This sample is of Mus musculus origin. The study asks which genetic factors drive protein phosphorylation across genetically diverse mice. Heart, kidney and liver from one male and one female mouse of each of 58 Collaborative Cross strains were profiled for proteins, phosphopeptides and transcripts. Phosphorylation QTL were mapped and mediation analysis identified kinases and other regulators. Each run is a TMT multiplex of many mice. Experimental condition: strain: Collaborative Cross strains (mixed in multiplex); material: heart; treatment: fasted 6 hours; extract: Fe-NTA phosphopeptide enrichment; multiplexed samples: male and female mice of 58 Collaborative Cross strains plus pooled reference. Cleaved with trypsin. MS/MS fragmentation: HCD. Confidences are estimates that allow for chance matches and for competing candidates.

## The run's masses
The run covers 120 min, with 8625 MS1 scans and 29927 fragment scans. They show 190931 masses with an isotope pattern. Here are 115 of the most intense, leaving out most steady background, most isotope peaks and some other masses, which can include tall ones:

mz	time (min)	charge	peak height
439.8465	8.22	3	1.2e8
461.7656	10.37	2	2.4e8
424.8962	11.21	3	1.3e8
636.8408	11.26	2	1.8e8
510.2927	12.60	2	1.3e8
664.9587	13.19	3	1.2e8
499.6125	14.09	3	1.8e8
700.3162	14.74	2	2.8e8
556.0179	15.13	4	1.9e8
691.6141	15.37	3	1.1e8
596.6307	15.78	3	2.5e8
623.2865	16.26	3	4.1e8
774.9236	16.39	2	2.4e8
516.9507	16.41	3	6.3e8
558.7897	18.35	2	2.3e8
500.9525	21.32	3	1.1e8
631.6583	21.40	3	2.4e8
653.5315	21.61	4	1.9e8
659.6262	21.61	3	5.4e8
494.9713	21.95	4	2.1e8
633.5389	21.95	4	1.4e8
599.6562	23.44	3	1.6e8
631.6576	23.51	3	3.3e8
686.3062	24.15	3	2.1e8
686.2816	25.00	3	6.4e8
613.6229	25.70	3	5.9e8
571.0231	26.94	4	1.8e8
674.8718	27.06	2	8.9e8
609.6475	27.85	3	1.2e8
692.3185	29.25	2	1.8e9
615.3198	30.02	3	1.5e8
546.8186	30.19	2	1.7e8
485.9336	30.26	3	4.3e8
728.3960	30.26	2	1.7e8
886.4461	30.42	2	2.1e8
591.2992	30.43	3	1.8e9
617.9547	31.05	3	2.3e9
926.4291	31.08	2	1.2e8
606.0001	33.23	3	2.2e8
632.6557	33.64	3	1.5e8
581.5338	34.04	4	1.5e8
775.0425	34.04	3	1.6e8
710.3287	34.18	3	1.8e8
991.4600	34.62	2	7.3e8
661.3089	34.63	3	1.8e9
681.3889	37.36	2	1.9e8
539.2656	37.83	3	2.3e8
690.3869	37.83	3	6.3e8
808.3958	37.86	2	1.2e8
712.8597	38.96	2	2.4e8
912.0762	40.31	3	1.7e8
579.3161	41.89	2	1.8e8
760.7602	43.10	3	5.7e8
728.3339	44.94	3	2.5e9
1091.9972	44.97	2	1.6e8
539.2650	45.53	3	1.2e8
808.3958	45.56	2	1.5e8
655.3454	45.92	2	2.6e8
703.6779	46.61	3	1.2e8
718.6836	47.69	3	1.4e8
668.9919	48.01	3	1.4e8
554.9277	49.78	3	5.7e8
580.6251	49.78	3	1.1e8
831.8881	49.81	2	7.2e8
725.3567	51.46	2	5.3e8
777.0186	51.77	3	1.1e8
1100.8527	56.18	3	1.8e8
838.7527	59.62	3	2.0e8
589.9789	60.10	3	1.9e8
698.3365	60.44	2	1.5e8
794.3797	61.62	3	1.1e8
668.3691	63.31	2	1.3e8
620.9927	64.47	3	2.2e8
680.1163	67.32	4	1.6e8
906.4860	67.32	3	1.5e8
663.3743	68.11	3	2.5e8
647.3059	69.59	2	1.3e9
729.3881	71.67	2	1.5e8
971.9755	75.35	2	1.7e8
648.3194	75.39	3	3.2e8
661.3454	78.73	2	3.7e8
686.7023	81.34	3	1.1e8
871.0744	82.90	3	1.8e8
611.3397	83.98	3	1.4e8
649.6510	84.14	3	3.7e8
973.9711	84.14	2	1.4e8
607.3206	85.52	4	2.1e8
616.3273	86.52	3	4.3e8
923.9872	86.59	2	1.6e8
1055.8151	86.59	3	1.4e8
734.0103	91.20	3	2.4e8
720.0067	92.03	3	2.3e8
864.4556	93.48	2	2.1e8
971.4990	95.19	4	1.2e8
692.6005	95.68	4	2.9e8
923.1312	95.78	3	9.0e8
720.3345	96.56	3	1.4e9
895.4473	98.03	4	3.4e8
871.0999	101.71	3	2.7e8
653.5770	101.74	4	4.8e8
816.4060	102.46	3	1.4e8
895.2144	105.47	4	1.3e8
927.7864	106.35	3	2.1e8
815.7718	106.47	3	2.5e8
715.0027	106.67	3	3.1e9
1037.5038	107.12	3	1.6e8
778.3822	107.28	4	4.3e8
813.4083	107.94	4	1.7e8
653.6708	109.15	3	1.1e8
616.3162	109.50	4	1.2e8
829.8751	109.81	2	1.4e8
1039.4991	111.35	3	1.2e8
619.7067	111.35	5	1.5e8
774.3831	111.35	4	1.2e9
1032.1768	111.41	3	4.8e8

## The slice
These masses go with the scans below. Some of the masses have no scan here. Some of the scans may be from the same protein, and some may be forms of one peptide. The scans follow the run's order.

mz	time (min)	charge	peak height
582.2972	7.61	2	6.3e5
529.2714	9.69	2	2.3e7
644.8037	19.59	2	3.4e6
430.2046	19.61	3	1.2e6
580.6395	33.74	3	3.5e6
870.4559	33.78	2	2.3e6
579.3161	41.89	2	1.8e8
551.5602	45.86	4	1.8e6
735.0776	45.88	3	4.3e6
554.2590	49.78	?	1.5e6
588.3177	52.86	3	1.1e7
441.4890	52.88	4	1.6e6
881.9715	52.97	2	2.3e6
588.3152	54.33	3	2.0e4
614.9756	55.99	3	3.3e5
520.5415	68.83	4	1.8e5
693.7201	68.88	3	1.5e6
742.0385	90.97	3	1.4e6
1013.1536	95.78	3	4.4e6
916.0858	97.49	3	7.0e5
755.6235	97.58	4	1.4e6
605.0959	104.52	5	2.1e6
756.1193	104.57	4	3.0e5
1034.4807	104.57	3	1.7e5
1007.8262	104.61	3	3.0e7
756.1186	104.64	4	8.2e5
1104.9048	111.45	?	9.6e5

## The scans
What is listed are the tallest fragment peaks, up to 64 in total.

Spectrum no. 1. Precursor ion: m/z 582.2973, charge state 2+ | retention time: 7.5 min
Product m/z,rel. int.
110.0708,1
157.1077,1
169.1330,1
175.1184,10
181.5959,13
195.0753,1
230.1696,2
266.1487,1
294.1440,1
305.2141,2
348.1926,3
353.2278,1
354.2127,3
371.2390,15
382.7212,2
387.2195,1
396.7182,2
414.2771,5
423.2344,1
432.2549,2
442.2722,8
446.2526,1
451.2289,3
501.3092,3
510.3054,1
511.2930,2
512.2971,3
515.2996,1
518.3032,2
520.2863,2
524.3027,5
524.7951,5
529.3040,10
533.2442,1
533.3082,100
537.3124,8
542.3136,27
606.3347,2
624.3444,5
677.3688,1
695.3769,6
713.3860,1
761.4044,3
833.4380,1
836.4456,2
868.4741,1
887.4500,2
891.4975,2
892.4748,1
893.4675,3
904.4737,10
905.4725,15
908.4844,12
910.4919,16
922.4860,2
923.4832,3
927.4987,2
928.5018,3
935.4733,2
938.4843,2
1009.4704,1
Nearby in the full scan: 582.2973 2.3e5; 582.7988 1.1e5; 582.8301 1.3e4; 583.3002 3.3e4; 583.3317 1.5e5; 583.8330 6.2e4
Proposed peptide: [+304.2071]-HSPS[+79.9663]PVR (likely, 70%)
What each peak is: {"precursor-H3PO4(2+)": 533.31, "y3": 371.24, "y1": 175.12, "b2": 529.30, "b1": 442.27, "y5-H3PO4": 537.31, "b4-H3PO4": 695.38, "a1": 414.28, "y6-H3PO4": 624.34, "b4-H3PO4(2+)": 348.19, "y3-NH3": 354.21, "a2": 501.31, "cleaved tag": 305.21, "b6-H3PO4": 891.50, "b2-H2O": 511.29, "b5-H3PO4(2+)": 396.72, "imm(H)": 110.07, "y1-H2O": 157.11, "b6-H3PO4(2+)": 446.25, "y3-H2O": 353.23}

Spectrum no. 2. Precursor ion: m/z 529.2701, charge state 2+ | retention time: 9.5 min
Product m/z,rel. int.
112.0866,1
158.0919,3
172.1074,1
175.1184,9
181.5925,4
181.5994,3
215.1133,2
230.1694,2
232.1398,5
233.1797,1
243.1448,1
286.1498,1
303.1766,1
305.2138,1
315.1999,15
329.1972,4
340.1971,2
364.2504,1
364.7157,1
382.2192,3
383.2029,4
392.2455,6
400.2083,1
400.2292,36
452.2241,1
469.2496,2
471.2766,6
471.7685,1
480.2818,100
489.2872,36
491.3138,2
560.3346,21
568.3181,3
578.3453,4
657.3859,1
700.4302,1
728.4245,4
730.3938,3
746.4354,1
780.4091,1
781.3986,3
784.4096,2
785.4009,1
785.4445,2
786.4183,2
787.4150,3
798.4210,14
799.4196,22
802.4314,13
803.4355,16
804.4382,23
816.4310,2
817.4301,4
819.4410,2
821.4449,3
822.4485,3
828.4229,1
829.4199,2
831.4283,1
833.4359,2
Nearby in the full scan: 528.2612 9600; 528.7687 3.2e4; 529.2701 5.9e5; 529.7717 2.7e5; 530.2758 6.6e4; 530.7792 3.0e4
Proposed peptide: [+304.2071]-SVS[+79.9663]PAGR (near certain, 99%)
What each peak is: {"precursor-H3PO4(2+)": 480.28, "y4": 400.23, "b3-H3PO4": 560.33, "y1": 175.12, "b1": 392.25, "y2": 232.14, "b5-H3PO4": 728.42, "y4-NH3": 383.20, "y4-H2O": 382.22, "y1-NH3": 158.09, "y6-H3PO4": 568.32, "b6-H3PO4": 785.44, "y2-NH3": 215.11, "b2": 491.31, "y5-H3PO4": 469.25, "a1": 364.25, "y3": 303.18, "y3-NH3": 286.15, "cleaved tag": 305.21, "imm(R-NH3)": 112.09, "b4-H3PO4": 657.39}

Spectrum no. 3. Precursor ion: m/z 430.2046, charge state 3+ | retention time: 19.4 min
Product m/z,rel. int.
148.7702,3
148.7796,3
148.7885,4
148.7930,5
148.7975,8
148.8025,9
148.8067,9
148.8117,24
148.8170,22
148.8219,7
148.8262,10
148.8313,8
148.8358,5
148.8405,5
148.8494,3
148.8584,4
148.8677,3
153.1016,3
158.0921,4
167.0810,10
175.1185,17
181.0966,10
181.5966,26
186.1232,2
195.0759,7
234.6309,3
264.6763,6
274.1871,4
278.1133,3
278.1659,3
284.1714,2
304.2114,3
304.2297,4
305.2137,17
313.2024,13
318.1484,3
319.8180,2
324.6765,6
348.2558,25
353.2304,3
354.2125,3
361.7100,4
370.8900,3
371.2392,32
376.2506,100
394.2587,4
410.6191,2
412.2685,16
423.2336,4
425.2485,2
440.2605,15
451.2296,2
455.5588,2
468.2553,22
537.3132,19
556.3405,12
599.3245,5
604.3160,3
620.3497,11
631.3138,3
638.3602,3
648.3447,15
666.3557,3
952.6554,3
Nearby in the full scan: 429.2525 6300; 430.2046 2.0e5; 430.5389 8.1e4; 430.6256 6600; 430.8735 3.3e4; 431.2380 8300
Proposed peptide: [+304.2071]-APT[+79.9663]PS[+79.9663]PVR (near certain, 99%)
What each peak is: {"b1": 376.25, "y3": 371.24, "a1": 348.26, "y5-H3PO4": 537.31, "y1": 175.12, "cleaved tag": 305.21, "y4-H3PO4": 440.26, "b3-H3PO4": 556.34, "y1-NH3": 158.09, "y2": 274.19, "y3-NH3": 354.21, "y3-H2O": 353.23, "y5(2+)": 318.15, "y3(2+)": 186.12}

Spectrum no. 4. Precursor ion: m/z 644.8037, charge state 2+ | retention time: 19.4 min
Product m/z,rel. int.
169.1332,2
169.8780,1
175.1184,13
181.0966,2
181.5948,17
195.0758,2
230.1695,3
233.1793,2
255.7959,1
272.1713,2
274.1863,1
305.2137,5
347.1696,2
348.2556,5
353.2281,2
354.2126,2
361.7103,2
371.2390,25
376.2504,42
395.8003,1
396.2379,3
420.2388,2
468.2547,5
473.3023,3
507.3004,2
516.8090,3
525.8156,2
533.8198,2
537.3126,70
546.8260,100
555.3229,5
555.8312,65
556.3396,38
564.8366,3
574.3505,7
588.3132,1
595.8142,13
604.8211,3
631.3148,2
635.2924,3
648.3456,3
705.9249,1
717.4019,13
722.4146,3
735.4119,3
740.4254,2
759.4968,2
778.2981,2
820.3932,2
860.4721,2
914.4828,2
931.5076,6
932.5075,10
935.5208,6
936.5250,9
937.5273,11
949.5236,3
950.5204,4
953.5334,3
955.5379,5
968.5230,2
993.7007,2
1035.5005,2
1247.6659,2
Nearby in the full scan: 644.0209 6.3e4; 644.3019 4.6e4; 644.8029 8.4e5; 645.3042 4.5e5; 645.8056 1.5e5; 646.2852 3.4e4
Same neutral mass as scan 3, in a different charge state and at about the same time. Shared peaks include scan 3's b1, y1, y2 and y3.
Proposed peptide: [+304.2071]-APT[+79.9663]PS[+79.9663]PVR (near certain, 99%)
What each peak is: {"y5-H3PO4": 537.31, "b1": 376.25, "b3-H3PO4": 556.34, "y3": 371.24, "y1": 175.12, "precursor-H3PO4(2+)": 595.81, "a1": 348.26, "cleaved tag": 305.21, "y5": 635.29, "b2": 473.30, "y3-NH3": 354.21, "b5-H3PO4": 820.39, "y3-H2O": 353.23, "y2": 274.19}

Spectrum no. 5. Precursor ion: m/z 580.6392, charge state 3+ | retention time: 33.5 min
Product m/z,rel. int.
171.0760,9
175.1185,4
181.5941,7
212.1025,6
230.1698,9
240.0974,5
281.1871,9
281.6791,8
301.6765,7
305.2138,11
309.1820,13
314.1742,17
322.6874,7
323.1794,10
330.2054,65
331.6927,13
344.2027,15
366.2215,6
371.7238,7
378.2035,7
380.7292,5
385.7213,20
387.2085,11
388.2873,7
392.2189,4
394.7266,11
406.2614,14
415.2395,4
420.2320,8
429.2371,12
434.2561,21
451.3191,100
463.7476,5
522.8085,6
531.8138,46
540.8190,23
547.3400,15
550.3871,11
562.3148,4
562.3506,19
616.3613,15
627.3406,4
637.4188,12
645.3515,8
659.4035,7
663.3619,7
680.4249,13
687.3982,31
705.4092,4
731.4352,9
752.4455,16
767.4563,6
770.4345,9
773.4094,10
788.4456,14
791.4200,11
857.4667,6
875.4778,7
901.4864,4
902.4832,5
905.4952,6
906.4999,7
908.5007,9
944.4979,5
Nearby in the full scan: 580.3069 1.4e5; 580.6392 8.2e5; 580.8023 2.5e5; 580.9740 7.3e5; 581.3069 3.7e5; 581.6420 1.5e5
Proposed peptide: [+304.2071]-ELS[+79.9663]ATSSTQK[+304.2071] (toss-up, 60%); else [+304.2071]-ELSAT[+79.9663]SSTQK[+304.2071] (long shot, 30%); else [+304.2071]-ELSATS[+79.9663]STQK[+304.2071] (long shot, 5%)
Positional isomers that this scan does not fully resolve.
What each peak is (first sequence): {"y1": 451.32, "b4-H3PO4": 687.40, "b1": 434.26, "y2-NH3": 562.35, "b3-H3PO4": 616.36, "b2": 547.34, "a1": 406.26, "b5-H3PO4": 788.45, "y3": 680.42, "cleaved tag": 305.21, "y2-NH3(2+)": 281.68, "b6-H3PO4": 875.48, "y4": 767.46}

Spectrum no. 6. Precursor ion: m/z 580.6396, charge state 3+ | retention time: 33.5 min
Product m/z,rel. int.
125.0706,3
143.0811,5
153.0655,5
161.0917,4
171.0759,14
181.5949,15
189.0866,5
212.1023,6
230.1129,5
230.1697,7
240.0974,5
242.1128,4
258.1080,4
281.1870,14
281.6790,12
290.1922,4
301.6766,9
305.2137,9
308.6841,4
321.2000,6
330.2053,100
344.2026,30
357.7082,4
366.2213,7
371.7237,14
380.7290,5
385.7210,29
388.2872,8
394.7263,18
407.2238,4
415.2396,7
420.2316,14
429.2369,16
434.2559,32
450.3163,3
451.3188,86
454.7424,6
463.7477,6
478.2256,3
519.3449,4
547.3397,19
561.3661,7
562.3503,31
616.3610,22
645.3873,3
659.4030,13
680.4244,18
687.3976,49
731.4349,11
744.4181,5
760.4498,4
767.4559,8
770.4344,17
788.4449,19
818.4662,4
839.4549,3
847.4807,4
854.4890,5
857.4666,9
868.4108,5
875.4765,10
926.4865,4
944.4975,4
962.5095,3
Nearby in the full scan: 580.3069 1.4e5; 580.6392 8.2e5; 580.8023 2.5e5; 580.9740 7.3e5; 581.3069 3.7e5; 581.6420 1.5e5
Proposed peptide: [+304.2071]-ELS[+79.9663]ATSSTQK[+304.2071] (near certain, 99%)
What each peak is: {"y1": 451.32, "b4-H3PO4": 687.40, "b1": 434.26, "y2-NH3": 562.35, "b3-H3PO4": 616.36, "b5-H3PO4": 788.44, "b2": 547.34, "y3": 680.42, "internal-TS-H2O": 171.08, "y2-NH3(2+)": 281.68, "b6-H3PO4": 875.48, "cleaved tag": 305.21, "y4": 767.46, "y2-H2O": 561.37, "internal-TQ-H2O": 212.10, "y5": 854.49, "internal-TQ": 230.11, "b5-H2O": 868.41, "internal-TS": 189.09, "a2": 519.34, "y2(2+)": 290.19, "internal-TS-CO": 161.09, "b7-H3PO4": 962.51}

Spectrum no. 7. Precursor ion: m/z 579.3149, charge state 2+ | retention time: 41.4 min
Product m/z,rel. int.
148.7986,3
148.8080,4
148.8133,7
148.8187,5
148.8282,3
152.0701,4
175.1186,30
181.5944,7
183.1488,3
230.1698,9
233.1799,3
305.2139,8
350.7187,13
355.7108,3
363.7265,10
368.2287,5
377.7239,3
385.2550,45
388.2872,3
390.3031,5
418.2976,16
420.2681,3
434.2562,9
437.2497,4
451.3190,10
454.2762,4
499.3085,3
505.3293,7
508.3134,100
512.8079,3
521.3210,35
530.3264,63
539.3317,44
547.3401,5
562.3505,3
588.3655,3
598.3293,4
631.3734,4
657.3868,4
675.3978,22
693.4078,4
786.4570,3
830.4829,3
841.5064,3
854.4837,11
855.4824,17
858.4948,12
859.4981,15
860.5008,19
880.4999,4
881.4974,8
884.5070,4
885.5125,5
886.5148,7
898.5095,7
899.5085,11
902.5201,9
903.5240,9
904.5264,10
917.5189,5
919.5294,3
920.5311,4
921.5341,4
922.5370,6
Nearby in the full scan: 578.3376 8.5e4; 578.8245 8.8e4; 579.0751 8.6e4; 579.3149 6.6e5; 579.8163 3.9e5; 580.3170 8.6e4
Proposed peptide: [+304.2071]-ISTS[+79.9663]PIR (very likely, 90%)
What each peak is: {"precursor-H3PO4(2+)": 530.33, "y3": 385.26, "y1": 175.12, "b4-H3PO4": 675.40, "b1": 418.30, "cleaved tag": 305.21, "b2": 505.33, "a1": 390.30, "y3-NH3": 368.23, "y4-H3PO4": 454.28, "b3-H2O": 588.37}

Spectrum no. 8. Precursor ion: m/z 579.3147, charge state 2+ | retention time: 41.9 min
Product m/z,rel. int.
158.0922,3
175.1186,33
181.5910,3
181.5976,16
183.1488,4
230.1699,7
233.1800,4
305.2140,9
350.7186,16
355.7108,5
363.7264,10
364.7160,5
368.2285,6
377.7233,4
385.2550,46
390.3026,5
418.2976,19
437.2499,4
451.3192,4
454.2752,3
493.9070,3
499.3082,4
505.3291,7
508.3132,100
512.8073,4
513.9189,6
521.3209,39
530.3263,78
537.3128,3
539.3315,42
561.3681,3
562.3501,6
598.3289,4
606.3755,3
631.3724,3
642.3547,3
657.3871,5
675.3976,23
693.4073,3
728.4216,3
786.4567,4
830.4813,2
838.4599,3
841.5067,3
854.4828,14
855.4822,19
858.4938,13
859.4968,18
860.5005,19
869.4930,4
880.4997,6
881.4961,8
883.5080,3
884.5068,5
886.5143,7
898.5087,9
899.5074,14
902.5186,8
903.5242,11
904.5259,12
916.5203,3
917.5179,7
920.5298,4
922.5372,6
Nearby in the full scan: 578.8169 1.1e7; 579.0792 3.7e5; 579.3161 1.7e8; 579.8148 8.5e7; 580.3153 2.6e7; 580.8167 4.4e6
The same precursor as scan 7 and at about the same time. The peaks in common include that scan's b1, b2, y1 and y3.
Proposed peptide: [+304.2071]-ISTS[+79.9663]PIR (very likely, 90%)
What each peak is: {"precursor-H3PO4(2+)": 530.33, "y3": 385.26, "y1": 175.12, "b4-H3PO4": 675.40, "b1": 418.30, "cleaved tag": 305.21, "b2": 505.33, "y3-NH3": 368.23, "a1": 390.30, "b3": 606.38, "y4-H3PO4": 454.28, "y1-NH3": 158.09, "y6-H3PO4": 642.35}

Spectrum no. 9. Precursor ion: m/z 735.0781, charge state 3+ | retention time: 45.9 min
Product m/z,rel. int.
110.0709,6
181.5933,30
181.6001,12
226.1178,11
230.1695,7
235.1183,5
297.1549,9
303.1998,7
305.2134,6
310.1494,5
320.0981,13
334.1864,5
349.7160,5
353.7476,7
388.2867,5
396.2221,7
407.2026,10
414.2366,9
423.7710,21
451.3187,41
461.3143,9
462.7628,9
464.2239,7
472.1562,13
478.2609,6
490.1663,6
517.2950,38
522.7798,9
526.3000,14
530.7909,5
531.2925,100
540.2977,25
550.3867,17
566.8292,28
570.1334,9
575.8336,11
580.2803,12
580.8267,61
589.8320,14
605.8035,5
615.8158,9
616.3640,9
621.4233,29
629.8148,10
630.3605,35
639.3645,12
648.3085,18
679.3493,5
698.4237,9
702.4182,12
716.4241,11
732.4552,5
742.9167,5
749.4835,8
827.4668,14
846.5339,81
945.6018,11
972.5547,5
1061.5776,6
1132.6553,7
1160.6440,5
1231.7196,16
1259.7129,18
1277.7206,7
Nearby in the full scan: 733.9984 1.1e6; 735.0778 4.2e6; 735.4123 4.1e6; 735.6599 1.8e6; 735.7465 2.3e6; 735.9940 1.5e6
Proposed peptide: [+304.2071]-RPAS[+79.9663]EPHVVPQAVK[+304.2071] (near certain, 99%)
What each peak is: {"b7-H3PO4(2+)": 531.29, "y5": 846.53, "b8-H3PO4(2+)": 580.83, "y1": 451.32, "b9-H3PO4(2+)": 630.36, "y3": 621.42, "y5(2+)": 423.77, "b9-H3PO4": 1259.71, "y2": 550.39, "b5-H3PO4": 827.47, "precursor-H3PO4(3+)": 702.42, "b7(2+)": 580.28, "internal-PQ": 226.12, "y6": 945.60, "b8(2+)": 629.81, "b4-H3PO4": 698.42, "internal-PQA": 297.15, "b5-H3PO4(2+)": 414.24, "b1": 461.31, "b6-H3PO4(2+)": 462.76, "y4": 749.48, "internal-VPQA": 396.22, "b7-H3PO4": 1061.58, "cleaved tag": 305.21, "imm(H)": 110.07, "y4-NH3": 732.46, "b8-H3PO4": 1160.64, "b9(2+)": 679.35, "b4-H3PO4(2+)": 349.72, "internal-PHV": 334.19, "b11-H3PO4(2+)": 742.92, "internal-PH": 235.12}

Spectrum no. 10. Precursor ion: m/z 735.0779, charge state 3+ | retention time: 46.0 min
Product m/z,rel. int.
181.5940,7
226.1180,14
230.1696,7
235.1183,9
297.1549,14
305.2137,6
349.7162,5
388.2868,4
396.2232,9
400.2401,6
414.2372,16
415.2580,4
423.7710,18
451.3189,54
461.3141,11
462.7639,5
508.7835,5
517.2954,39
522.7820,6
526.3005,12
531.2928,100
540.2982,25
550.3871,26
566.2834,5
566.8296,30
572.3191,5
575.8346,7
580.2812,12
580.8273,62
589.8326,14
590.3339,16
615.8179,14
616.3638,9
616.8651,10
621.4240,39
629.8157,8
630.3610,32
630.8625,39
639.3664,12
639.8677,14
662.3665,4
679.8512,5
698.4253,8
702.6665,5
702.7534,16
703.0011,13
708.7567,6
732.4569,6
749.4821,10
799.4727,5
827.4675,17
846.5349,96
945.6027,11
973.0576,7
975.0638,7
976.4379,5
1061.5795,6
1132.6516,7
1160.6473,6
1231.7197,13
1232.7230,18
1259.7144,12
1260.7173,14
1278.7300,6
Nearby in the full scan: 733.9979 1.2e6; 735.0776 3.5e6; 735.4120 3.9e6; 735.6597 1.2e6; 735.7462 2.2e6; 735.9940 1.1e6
The same precursor as scan 9 and at about the same time. Shared peaks include that scan's b8(2+), y1, y2, y3, y4, y5, y5(2+) and y6.
Proposed peptide: [+304.2071]-RPAS[+79.9663]EPHVVPQAVK[+304.2071] (near certain, 99%)
What each peak is: {"b7-H3PO4(2+)": 531.29, "y5": 846.53, "b8-H3PO4(2+)": 580.83, "y1": 451.32, "y3": 621.42, "b9-H3PO4(2+) iso1": 630.86, "b9-H3PO4(2+)": 630.36, "y2": 550.39, "y5(2+)": 423.77, "b5-H3PO4": 827.47, "b5-H3PO4(2+)": 414.24, "internal-PQ": 226.12, "internal-PQA": 297.15, "b9-H3PO4 iso1": 1260.72, "b9-H3PO4": 1259.71, "b7(2+)": 580.28, "b1": 461.31, "y6": 945.60, "y4": 749.48, "internal-VPQA": 396.22, "internal-PH": 235.12, "b8(2+)": 629.82, "b4-H3PO4": 698.43, "b8-H3PO4": 1160.65, "cleaved tag": 305.21, "b7-H3PO4": 1061.58, "y4-NH3": 732.46, "b6-H3PO4(2+)": 462.76, "b4-H3PO4(2+)": 349.72, "y5-NH3(2+)": 415.26}

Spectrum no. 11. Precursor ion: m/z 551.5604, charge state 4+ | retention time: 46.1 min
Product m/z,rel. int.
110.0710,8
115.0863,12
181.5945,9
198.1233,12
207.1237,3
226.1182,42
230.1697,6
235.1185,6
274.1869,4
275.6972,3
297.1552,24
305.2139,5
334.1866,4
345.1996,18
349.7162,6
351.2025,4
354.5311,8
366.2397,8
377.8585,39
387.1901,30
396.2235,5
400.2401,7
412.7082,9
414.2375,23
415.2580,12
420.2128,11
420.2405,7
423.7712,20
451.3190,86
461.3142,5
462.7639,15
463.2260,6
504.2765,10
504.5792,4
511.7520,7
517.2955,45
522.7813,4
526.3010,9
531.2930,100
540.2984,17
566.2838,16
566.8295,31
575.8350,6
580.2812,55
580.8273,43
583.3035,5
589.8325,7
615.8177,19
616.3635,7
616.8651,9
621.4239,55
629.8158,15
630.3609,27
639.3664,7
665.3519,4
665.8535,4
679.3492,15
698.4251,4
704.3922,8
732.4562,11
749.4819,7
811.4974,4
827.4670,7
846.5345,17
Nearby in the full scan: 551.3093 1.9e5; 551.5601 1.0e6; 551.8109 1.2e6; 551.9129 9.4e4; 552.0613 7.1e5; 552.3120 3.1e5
The same neutral mass as scan 9, in a different charge state and at about the same time. The peaks in common include that scan's b7(2+), b8(2+), b9(2+), y1, y3, y4, y5 and y5(2+).
Proposed peptide: [+304.2071]-RPAS[+79.9663]EPHVVPQAVK[+304.2071] (near certain, 99%)
What each peak is: {"b7-H3PO4(2+)": 531.29, "y1": 451.32, "y3": 621.42, "b7(2+)": 580.28, "b8-H3PO4(2+)": 580.83, "internal-PQ": 226.12, "b7(3+)": 387.19, "b9-H3PO4(2+)": 630.36, "internal-PQA": 297.16, "b5-H3PO4(2+)": 414.24, "y5(2+)": 423.77, "y5": 846.53, "b9(2+)": 679.35, "b8(2+)": 629.82, "b6-H3PO4(2+)": 462.76, "y5-NH3(2+)": 415.26, "internal-PQ-CO": 198.12, "y4-NH3": 732.46, "b8(3+)": 420.21, "imm(H)": 110.07, "y4": 749.48, "b5-H3PO4": 827.47, "b6(2+)": 511.75, "b4-H3PO4(2+)": 349.72, "internal-PH": 235.12, "b5(2+)": 463.23, "b1": 461.31, "cleaved tag": 305.21, "internal-VPQA": 396.22, "b4-H3PO4": 698.43, "internal-PHV": 334.19, "internal-PH-CO": 207.12, "y2(2+)": 275.70}

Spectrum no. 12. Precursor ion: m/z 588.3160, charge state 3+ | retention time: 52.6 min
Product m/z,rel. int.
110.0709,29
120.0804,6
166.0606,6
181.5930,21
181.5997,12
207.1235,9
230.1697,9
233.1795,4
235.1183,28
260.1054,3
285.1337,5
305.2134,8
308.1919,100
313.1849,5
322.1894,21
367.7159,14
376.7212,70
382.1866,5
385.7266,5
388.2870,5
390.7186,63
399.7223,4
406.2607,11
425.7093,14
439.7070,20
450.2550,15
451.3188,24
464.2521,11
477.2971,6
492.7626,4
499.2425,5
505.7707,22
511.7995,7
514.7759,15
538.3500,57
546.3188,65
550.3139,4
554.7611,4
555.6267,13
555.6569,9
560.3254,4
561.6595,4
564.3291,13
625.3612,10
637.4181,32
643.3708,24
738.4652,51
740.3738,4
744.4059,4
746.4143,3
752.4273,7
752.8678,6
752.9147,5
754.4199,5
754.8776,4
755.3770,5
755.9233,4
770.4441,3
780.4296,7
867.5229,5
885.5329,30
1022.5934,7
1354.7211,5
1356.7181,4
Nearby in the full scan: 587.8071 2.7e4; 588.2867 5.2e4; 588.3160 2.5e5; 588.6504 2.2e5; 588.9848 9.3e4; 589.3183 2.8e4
Proposed peptide: [+304.2071]-TAS[+79.9663]PHFTVSK[+304.2071] (near certain, 99%)
What each peak is: {"b3-H3PO4": 546.32, "b5-H3PO4(2+)": 390.72, "y2": 538.35, "y4": 738.47, "y3": 637.42, "y5": 885.53, "imm(H)": 110.07, "internal-PH": 235.12, "b4-H3PO4": 643.37, "y1": 451.32, "b5(2+)": 439.71, "b7-H3PO4(2+)": 514.78, "b1": 406.26, "b6-H3PO4(2+)": 464.25, "precursor-H3PO4(3+)": 555.66, "internal-PH-CO": 207.12, "cleaved tag": 305.21, "y6": 1022.59, "y6(2+)": 511.80, "b5-H3PO4": 780.43, "imm(F)": 120.08, "b2": 477.30, "internal-HF": 285.13, "internal-PHF": 382.19, "y5-H2O": 867.52, "y7(2+)": 560.33, "b7-H2O(2+)": 554.76}

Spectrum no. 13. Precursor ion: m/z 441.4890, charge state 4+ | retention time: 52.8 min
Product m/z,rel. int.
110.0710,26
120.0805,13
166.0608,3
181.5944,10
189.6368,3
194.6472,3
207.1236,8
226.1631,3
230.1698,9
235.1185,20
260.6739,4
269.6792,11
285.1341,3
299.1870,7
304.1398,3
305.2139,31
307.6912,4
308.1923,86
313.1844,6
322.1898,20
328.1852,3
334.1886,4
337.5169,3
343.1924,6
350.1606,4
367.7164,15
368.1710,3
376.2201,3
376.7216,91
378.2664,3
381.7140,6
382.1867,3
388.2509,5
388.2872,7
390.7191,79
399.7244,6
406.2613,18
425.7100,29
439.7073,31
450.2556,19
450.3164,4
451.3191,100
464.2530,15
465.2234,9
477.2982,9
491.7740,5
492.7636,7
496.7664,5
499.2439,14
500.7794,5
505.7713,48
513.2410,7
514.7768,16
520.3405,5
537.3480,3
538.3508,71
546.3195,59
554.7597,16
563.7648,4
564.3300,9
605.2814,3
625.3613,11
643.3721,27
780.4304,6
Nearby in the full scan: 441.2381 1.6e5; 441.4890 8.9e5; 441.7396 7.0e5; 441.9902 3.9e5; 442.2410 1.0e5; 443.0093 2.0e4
Same neutral mass as scan 12, at another charge and at about the same time. Shared peaks include scan 12's b1, b2, b5(2+), y1 and y2.
Proposed peptide: [+304.2071]-TAS[+79.9663]PHFTVSK[+304.2071] (near certain, 99%)
What each peak is: {"y1": 451.32, "b5-H3PO4(2+)": 390.72, "y2": 538.35, "b3-H3PO4": 546.32, "cleaved tag": 305.21, "b5(2+)": 439.71, "b4-H3PO4": 643.37, "imm(H)": 110.07, "internal-PH": 235.12, "b1": 406.26, "b7-H3PO4(2+)": 514.78, "b7-H2O(2+)": 554.76, "b6-H3PO4(2+)": 464.25, "imm(F)": 120.08, "y2(2+)": 269.68, "b2": 477.30, "internal-PH-CO": 207.12, "b6(2+)": 513.24, "b5-H3PO4": 780.43, "y2-H2O": 520.34, "b7(2+)": 563.76, "y2-H2O(2+)": 260.67, "y1(2+)": 226.16, "internal-PHF": 382.19, "a1": 378.27, "internal-HF": 285.13}

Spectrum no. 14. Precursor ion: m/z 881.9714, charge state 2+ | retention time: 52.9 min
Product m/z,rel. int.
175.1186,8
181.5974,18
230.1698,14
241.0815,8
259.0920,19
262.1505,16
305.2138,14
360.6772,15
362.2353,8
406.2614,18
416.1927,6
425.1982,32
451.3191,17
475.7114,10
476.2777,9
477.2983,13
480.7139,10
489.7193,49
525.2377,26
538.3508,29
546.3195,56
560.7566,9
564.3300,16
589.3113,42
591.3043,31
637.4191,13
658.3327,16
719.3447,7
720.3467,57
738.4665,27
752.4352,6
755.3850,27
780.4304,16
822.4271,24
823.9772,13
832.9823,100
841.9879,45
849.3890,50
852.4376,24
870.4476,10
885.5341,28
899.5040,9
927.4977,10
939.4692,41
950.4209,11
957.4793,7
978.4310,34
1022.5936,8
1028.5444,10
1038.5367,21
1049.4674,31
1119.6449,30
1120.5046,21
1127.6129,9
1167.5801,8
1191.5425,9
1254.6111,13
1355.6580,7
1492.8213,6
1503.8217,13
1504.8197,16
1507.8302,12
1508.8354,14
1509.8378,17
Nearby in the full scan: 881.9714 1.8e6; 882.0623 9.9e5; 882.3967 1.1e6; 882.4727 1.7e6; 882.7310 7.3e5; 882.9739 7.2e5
The same neutral mass as scan 13, in a different charge state and at about the same time. Shared peaks include scan 13's b1, b2, y1 and y2.
Proposed peptide: [+304.2071]-TAS[+79.9663]PHFTVSK[+304.2071] (near certain, 99%)
What each peak is: {"precursor-H3PO4(2+)": 832.98, "b3-H3PO4": 546.32, "y7": 1119.64, "y2": 538.35, "y5": 885.53, "y4": 738.47, "b1": 406.26, "y1": 451.32, "b5-H3PO4": 780.43, "cleaved tag": 305.21, "y3": 637.42, "b2": 477.30, "b7-H3PO4": 1028.54, "b6-H3PO4": 927.50, "b8-H3PO4": 1127.61, "y6": 1022.59}

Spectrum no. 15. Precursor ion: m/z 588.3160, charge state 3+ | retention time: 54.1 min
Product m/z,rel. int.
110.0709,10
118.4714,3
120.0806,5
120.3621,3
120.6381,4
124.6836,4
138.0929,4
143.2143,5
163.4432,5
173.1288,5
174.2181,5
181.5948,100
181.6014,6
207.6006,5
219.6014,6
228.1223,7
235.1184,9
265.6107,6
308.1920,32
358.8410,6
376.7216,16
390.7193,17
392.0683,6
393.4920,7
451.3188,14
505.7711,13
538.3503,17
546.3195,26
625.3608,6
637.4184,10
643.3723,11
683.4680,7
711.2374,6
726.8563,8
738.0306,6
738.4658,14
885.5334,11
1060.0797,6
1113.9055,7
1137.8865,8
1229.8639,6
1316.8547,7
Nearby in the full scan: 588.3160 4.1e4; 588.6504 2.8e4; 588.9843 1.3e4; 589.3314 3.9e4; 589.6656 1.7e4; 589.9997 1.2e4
Same precursor as scan 12, but 2 min later. The peaks in common include scan 12's y1, y2, y3, y4 and y5.
Proposed peptide: [+304.2071]-TAS[+79.9663]PHFTVSK[+304.2071] (very likely, 85%); else [+304.2071]-T[+79.9663]ASPHFTVSK[+304.2071] (long shot, 15%)
Positional isomers that this scan does not fully resolve.
What each peak is (first sequence): {"b3-H3PO4": 546.32, "b5-H3PO4(2+)": 390.72, "y2": 538.35, "y1": 451.32, "y4": 738.47, "y5": 885.53, "b4-H3PO4": 643.37, "y3": 637.42, "imm(H)": 110.07, "imm(F)": 120.08}

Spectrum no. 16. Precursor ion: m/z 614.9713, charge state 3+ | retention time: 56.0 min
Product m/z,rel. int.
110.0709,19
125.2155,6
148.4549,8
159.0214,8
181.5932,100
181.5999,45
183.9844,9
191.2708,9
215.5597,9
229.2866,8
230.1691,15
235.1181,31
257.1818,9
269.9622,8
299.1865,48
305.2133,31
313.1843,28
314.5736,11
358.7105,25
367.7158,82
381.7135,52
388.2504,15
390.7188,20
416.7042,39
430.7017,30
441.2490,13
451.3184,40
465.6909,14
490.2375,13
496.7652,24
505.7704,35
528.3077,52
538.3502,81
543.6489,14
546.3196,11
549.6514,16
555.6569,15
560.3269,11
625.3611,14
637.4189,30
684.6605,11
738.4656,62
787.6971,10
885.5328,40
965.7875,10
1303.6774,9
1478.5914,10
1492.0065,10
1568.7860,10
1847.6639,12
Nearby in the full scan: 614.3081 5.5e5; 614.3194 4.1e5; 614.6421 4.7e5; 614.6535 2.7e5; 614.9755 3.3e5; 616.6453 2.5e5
Against scan 14, this peptide measures about 79.96 Da heavier. The peaks in common include that scan's y1, y2, y3, y4 and y5.
Proposed peptide: [+304.2071]-T[+79.9663]AS[+79.9663]PHFTVSK[+304.2071] (near certain, 99%)
What each peak is: {"y2": 538.35, "y4": 738.47, "y5": 885.53, "y1": 451.32, "cleaved tag": 305.21, "b5-H3PO4(2+)": 430.70, "y3": 637.42, "imm(H)": 110.07, "y7(2+)": 560.33}

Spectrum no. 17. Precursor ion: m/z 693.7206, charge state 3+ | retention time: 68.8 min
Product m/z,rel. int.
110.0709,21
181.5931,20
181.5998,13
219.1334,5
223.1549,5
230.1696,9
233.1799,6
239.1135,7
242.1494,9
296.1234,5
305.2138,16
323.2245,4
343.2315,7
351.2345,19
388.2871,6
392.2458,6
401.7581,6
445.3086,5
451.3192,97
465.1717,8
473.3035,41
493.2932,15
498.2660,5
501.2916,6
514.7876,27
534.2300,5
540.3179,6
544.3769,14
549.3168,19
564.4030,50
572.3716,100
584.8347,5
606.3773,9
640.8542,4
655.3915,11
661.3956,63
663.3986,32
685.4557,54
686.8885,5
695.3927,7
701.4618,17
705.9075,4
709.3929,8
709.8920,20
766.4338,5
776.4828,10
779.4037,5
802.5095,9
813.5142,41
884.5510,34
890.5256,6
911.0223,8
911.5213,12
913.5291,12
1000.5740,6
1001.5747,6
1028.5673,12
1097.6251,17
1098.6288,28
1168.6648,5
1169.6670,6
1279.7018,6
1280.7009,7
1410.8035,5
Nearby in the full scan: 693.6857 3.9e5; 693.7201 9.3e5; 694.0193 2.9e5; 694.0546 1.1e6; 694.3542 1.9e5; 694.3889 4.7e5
Proposed peptide: [+304.2071]-PAVIQAPS[+79.9663]ETHIK[+304.2071] (near certain, 99%)
What each peak is: {"b3": 572.37, "y1": 451.32, "b4": 685.46, "y2": 564.40, "b5": 813.51, "b2": 473.30, "b6": 884.55, "imm(H)": 110.07, "y3(2+)": 351.23, "y7-H3PO4(2+)": 549.32, "y7-H3PO4": 1097.63, "y3": 701.46, "cleaved tag": 305.21, "a3": 544.38, "y4": 802.51, "internal-IQ": 242.15, "b11-H3PO4(2+)": 709.39, "internal-TH": 239.11, "y6-H3PO4 iso1": 1001.57, "y8-H3PO4 iso1": 1169.67, "y6-H3PO4": 1000.57, "y4(2+)": 401.76, "y8-H3PO4": 1168.66, "a2": 445.31, "y8-H3PO4(2+)": 584.83}

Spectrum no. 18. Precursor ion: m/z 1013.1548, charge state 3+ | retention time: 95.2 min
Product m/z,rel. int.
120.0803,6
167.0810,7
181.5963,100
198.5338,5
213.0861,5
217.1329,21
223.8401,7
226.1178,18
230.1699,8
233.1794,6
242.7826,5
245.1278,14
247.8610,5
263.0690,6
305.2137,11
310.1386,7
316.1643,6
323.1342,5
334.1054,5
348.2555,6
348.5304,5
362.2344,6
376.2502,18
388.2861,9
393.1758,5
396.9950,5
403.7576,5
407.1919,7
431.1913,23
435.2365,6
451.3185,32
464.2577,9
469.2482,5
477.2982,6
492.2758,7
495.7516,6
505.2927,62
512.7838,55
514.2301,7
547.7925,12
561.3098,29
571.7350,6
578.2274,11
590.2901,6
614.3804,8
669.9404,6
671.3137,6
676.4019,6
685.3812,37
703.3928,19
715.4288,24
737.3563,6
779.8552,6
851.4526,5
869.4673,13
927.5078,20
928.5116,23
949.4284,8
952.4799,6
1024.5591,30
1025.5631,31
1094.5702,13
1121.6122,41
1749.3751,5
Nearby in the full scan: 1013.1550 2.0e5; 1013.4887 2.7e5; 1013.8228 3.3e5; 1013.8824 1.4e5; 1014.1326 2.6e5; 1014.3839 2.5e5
Proposed peptide: [+304.2071]-AEPTPS[+79.9663]PQFPFADM[+15.9949]PPPDTYK[+304.2071] (very likely, 90%); else [+304.2071]-AEPT[+79.9663]PSPQFPFADM[+15.9949]PPPDTYK[+304.2071] (long shot, 5%)
Positional isomers that this scan does not fully resolve.
What each peak is (first sequence): {"b2": 505.29, "y6(2+)": 512.78, "y7": 1121.61, "b4-H2O": 685.38, "y1": 451.32, "y6 iso1": 1025.56, "y6": 1024.56, "y7(2+)": 561.31, "y3": 715.43, "y5 iso1": 928.51, "internal-PFAD": 431.19, "internal-FP-CO": 217.13, "y5": 927.51, "b4": 703.39, "b1": 376.25, "internal-PQ": 226.12, "internal-FP": 245.13, "b8-H3PO4": 1094.57, "b6-H3PO4": 869.47, "cleaved tag": 305.21, "internal-PFADM[+15.9949]": 578.23, "y5(2+)": 464.26, "b6-H2O": 949.43, "y2": 614.38, "internal-PPPD": 407.19, "internal-PPD": 310.14, "internal-DM[+15.9949]": 263.07, "internal-PFA": 316.16, "a1": 348.26, "a2": 477.30, "imm(F)": 120.08, "internal-ADM[+15.9949]": 334.11, "internal-PD": 213.09}

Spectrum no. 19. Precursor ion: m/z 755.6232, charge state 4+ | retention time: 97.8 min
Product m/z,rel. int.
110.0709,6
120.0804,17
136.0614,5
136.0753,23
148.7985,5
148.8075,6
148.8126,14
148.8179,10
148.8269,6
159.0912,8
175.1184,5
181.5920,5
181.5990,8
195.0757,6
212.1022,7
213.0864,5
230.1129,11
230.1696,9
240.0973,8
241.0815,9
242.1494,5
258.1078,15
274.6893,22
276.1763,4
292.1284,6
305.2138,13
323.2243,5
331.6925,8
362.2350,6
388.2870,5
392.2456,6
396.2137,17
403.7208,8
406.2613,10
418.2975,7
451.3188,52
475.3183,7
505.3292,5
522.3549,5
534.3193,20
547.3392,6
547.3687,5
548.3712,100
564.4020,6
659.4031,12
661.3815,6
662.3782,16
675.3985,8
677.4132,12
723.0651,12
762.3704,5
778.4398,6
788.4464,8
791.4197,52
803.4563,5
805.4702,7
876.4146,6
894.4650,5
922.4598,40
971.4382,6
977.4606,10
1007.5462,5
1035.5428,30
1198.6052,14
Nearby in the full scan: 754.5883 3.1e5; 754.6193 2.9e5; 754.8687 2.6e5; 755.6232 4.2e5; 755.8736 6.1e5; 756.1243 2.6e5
Proposed peptide: [+304.2071]-TQQEMLYQTQMS[+79.9663]TFIQEPK[+304.2071] (toss-up, 50%); else [+304.2071]-TQQEMLYQT[+79.9663]QMSTFIQEPK[+304.2071] (long shot, 25%); else [+304.2071]-TQQEMLYQTQMST[+79.9663]FIQEPK[+304.2071] (long shot, 25%)
Positional isomers that this scan does not fully resolve.
What each peak is (first sequence): {"y2": 548.37, "b4": 791.42, "y1": 451.32, "b5": 922.46, "b6": 1035.54, "imm(Y)": 136.08, "y2(2+)": 274.69, "b2": 534.32, "imm(F)": 120.08, "b3": 662.38, "internal-QE": 258.11, "b7": 1198.61, "cleaved tag": 305.21, "y3": 677.41, "y3-H2O": 659.40, "internal-QT": 230.11, "b1": 406.26, "y4-NH3": 788.45, "internal-QE-H2O": 240.10, "y4": 805.47, "internal-QT-H2O": 212.10, "internal-YQ": 292.13, "a5": 894.47, "a6": 1007.55, "internal-IQ": 242.15}

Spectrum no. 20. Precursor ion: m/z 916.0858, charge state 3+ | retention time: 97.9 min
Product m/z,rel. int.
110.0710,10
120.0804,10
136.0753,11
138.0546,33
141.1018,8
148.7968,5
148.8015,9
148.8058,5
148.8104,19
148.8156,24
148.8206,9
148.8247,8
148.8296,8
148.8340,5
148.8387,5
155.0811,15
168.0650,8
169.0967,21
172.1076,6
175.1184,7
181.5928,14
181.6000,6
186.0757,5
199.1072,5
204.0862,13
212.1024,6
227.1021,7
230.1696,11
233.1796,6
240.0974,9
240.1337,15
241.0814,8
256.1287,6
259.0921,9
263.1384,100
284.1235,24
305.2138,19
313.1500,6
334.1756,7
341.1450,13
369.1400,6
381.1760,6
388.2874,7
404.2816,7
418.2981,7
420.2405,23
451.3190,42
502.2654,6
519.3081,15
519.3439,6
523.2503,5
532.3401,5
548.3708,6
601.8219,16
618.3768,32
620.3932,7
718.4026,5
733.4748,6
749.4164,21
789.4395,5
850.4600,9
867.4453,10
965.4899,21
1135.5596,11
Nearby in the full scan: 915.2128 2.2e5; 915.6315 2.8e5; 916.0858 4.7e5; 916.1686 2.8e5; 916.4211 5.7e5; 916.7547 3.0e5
Proposed peptide: [+304.2071]-DVVMTDTS[+79.9663]ITEEQAGPGEPAAPF (long shot, 35%); else [+304.2071]-DVVMTDT[+79.9663]SITEEQAGPGEPAAPF (long shot, 35%); else [+304.2071]-DVVMTDTSIT[+79.9663]EEQAGPGEPAAPF (long shot, 15%)
Positional isomers that this scan does not fully resolve.
What each peak is (first sequence): {"y2": 263.14, "b3": 618.38, "internal-PGE": 284.12, "b1": 420.24, "b6": 965.49, "b4": 749.42, "cleaved tag": 305.21, "internal-PAA": 240.13, "b2": 519.31, "internal-GPGE": 341.15, "b8-H3PO4": 1135.56, "imm(F)": 120.08, "b5": 850.46, "y3": 334.18, "y5": 502.27, "internal-GPG": 212.10, "internal-PGEP": 381.18, "internal-PGEPAA": 523.25}

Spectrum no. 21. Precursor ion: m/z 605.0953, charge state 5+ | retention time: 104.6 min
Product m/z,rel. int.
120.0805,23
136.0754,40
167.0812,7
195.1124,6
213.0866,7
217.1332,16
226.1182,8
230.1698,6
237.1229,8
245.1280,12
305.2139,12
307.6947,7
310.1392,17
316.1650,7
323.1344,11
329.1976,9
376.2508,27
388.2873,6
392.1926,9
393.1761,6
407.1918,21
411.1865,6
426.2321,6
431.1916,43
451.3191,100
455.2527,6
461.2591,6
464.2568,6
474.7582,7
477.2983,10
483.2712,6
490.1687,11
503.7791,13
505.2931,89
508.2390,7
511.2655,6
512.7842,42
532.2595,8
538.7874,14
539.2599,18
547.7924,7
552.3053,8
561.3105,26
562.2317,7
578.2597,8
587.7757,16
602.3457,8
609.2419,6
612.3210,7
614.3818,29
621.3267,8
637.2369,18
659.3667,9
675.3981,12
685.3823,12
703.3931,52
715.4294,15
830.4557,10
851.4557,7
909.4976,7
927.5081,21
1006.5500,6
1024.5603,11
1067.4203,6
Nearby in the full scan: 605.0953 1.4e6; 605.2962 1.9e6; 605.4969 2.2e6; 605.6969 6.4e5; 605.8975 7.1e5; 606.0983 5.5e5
Compared with scan 18, this peptide measures about 16.00 Da lighter. Shared peaks include that scan's y1, y2, y3, y5, y5(2+), y6, y6(2+) and y7(2+).
Proposed peptide: [+304.2071]-AEPTPS[+79.9663]PQFPFADMPPPDTYK[+304.2071] (near certain, 98%)
What each peak is: {"y1": 451.32, "b2": 505.29, "b4": 703.39, "internal-PFAD": 431.19, "y6(2+)": 512.78, "imm(Y)": 136.08, "y2": 614.38, "b1": 376.25, "y7(2+)": 561.31, "imm(F)": 120.08, "internal-PPPD": 407.19, "y5": 927.51, "internal-PS[+79.9663]PQF": 637.24, "internal-PPD": 310.14, "internal-FP-CO": 217.13, "y3": 715.43, "y6-H2O(2+)": 503.78, "a4": 675.40, "cleaved tag": 305.21, "internal-FP": 245.13, "b4-H2O": 685.38, "y6": 1024.56, "internal-PS[+79.9663]PQ": 490.17, "a2": 477.30, "y4": 830.46, "b3": 602.35, "y7-H2O(2+)": 552.31, "internal-PQ": 226.12, "internal-PFA": 316.17, "internal-PFADM": 562.23, "internal-PPPDT": 508.24, "y5-H2O": 909.50, "y2(2+)": 307.69, "internal-PD": 213.09, "y5(2+)": 464.26, "y5-H2O(2+)": 455.25, "internal-PP": 195.11, "internal-PPDT": 411.19, "y6-H2O": 1006.55}

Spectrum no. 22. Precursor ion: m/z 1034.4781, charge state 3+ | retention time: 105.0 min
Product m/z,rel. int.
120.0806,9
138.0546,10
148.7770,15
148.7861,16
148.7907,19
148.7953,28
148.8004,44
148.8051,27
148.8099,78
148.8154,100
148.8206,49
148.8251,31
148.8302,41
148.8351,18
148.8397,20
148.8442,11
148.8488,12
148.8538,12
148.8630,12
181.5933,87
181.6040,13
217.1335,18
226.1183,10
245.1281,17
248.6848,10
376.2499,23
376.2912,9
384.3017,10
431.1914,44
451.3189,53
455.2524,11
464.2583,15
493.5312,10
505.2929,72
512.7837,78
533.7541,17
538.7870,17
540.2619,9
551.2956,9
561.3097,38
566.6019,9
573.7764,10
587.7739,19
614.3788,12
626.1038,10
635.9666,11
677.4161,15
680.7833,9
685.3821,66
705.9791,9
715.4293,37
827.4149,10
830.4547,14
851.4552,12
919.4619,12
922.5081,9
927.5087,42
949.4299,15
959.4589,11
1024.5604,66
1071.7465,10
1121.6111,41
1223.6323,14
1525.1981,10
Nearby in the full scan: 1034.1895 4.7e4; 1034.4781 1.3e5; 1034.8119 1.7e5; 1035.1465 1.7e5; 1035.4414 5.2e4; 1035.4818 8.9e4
Relative to scan 21, this peptide measures about 79.97 Da heavier. Recurring here: that scan's y2, y3, y4, y5, y5(2+), y6, y6(2+) and y7(2+).
Proposed peptide: [+304.2071]-AEPT[+79.9663]PS[+79.9663]PQFPFADMPPPDTYK[+304.2071] (near certain, 99%)
What each peak is: {"y6(2+)": 512.78, "b2": 505.29, "y6": 1024.56, "b4-H3PO4": 685.38, "y1": 451.32, "internal-PFAD": 431.19, "y5": 927.51, "y7": 1121.61, "y7(2+)": 561.31, "y3": 715.43, "b1": 376.25, "y5(2+)": 464.26, "b6-H3PO4": 949.43, "y4": 830.45, "y2": 614.38, "y5-H2O(2+)": 455.25, "imm(F)": 120.08}

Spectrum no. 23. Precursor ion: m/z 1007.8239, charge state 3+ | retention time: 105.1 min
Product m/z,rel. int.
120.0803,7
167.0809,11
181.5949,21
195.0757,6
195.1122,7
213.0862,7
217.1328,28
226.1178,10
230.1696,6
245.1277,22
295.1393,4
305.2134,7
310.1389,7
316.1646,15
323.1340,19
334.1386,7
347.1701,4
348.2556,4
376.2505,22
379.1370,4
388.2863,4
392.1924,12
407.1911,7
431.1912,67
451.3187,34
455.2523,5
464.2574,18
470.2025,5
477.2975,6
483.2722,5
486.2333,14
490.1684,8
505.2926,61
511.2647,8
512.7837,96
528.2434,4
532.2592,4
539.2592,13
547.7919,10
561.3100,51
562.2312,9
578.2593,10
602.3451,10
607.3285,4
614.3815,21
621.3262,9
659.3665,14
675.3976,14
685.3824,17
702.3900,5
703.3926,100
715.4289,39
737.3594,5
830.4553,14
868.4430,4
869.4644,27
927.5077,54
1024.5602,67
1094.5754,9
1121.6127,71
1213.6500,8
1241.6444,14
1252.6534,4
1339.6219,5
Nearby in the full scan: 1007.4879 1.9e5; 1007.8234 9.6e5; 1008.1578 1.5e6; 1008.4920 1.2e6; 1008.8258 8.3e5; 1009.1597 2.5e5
Same neutral mass as scan 21, at another charge and at about the same time. The peaks in common include that scan's y2, y3, y4, y5, y5(2+), y6, y6(2+) and y7(2+).
Proposed peptide: [+304.2071]-AEPTPS[+79.9663]PQFPFADMPPPDTYK[+304.2071] (near certain, 98%)
What each peak is: {"b4": 703.39, "y6(2+)": 512.78, "y7": 1121.61, "internal-PFAD": 431.19, "y6": 1024.56, "b2": 505.29, "y5": 927.51, "y7(2+)": 561.31, "y3": 715.43, "y1": 451.32, "internal-FP-CO": 217.13, "b6-H3PO4": 869.46, "internal-FP": 245.13, "b1": 376.25, "y2": 614.38, "y5(2+)": 464.26, "b4-H2O": 685.38, "internal-PFA": 316.16, "b9-H3PO4": 1241.64, "a4": 675.40, "y4": 830.46, "internal-FPF": 392.19, "internal-PQ": 226.12, "b3": 602.35, "b8-H3PO4": 1094.58, "internal-PFADM": 562.23, "internal-PS[+79.9663]PQ": 490.17, "internal-PPPD": 407.19, "internal-PD": 213.09, "imm(F)": 120.08, "internal-PPD": 310.14, "internal-FAD": 334.14, "internal-PP": 195.11, "cleaved tag": 305.21, "a2": 477.30, "b9": 1339.62, "y5-H2O(2+)": 455.25, "y8": 1252.65, "a1": 348.26}

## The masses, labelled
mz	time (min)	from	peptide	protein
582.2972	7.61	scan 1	[+304.2071]-HSPS[+79.9663]PVR (uncertain)	Ttn, if the peptide is right
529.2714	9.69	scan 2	[+304.2071]-SVS[+79.9663]PAGR	Ttn
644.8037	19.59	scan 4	[+304.2071]-APT[+79.9663]PS[+79.9663]PVR	Ttn
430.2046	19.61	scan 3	[+304.2071]-APT[+79.9663]PS[+79.9663]PVR	Ttn
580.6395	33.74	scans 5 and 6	[+304.2071]-ELS[+79.9663]ATSSTQK[+304.2071]	Ttn
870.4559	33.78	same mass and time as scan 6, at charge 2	[+304.2071]-ELS[+79.9663]ATSSTQK[+304.2071]	Ttn
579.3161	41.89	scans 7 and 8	[+304.2071]-ISTS[+79.9663]PIR	Ttn
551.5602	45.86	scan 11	[+304.2071]-RPAS[+79.9663]EPHVVPQAVK[+304.2071]	Ttn
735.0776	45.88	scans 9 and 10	[+304.2071]-RPAS[+79.9663]EPHVVPQAVK[+304.2071]	Ttn
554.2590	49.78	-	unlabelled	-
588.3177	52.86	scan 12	[+304.2071]-TAS[+79.9663]PHFTVSK[+304.2071]	Ttn
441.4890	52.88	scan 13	[+304.2071]-TAS[+79.9663]PHFTVSK[+304.2071]	Ttn
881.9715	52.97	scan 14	[+304.2071]-TAS[+79.9663]PHFTVSK[+304.2071]	Ttn
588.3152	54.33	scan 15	[+304.2071]-TAS[+79.9663]PHFTVSK[+304.2071] (site uncertain)	Ttn
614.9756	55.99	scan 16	[+304.2071]-T[+79.9663]AS[+79.9663]PHFTVSK[+304.2071]	Ttn
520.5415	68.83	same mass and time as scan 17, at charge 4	[+304.2071]-PAVIQAPS[+79.9663]ETHIK[+304.2071]	Ttn
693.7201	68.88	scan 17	[+304.2071]-PAVIQAPS[+79.9663]ETHIK[+304.2071]	Ttn
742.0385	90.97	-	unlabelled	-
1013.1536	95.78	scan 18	[+304.2071]-AEPTPS[+79.9663]PQFPFADM[+15.9949]PPPDTYK[+304.2071] (site uncertain)	Ttn
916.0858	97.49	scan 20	[+304.2071]-DVVMTDTS[+79.9663]ITEEQAGPGEPAAPF (site uncertain)	Ttn
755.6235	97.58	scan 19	[+304.2071]-TQQEMLYQTQMS[+79.9663]TFIQEPK[+304.2071] (site uncertain)	Ttn
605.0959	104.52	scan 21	[+304.2071]-AEPTPS[+79.9663]PQFPFADMPPPDTYK[+304.2071]	Ttn
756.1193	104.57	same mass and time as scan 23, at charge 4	[+304.2071]-AEPTPS[+79.9663]PQFPFADMPPPDTYK[+304.2071]	Ttn
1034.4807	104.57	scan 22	[+304.2071]-AEPT[+79.9663]PS[+79.9663]PQFPFADMPPPDTYK[+304.2071]	Ttn
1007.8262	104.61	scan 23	[+304.2071]-AEPTPS[+79.9663]PQFPFADMPPPDTYK[+304.2071]	Ttn
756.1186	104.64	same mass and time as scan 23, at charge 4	[+304.2071]-AEPTPS[+79.9663]PQFPFADMPPPDTYK[+304.2071]	Ttn
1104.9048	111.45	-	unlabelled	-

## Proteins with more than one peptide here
- Scans 2, 3, 4, 5, 6, 7, 8, 9, 10, 11, 12, 13, 14, 15, 16, 17, 18, 19, 20, 21, 22 and 23: 10 peptides of Titin (Ttn, A2ASS6). These scans cover residues 297-318, 753-779, 812-821, 846-855, 874-894, 1063-1085 and 1185-1203 of its 35213 residues. Scan 1 may belong here too.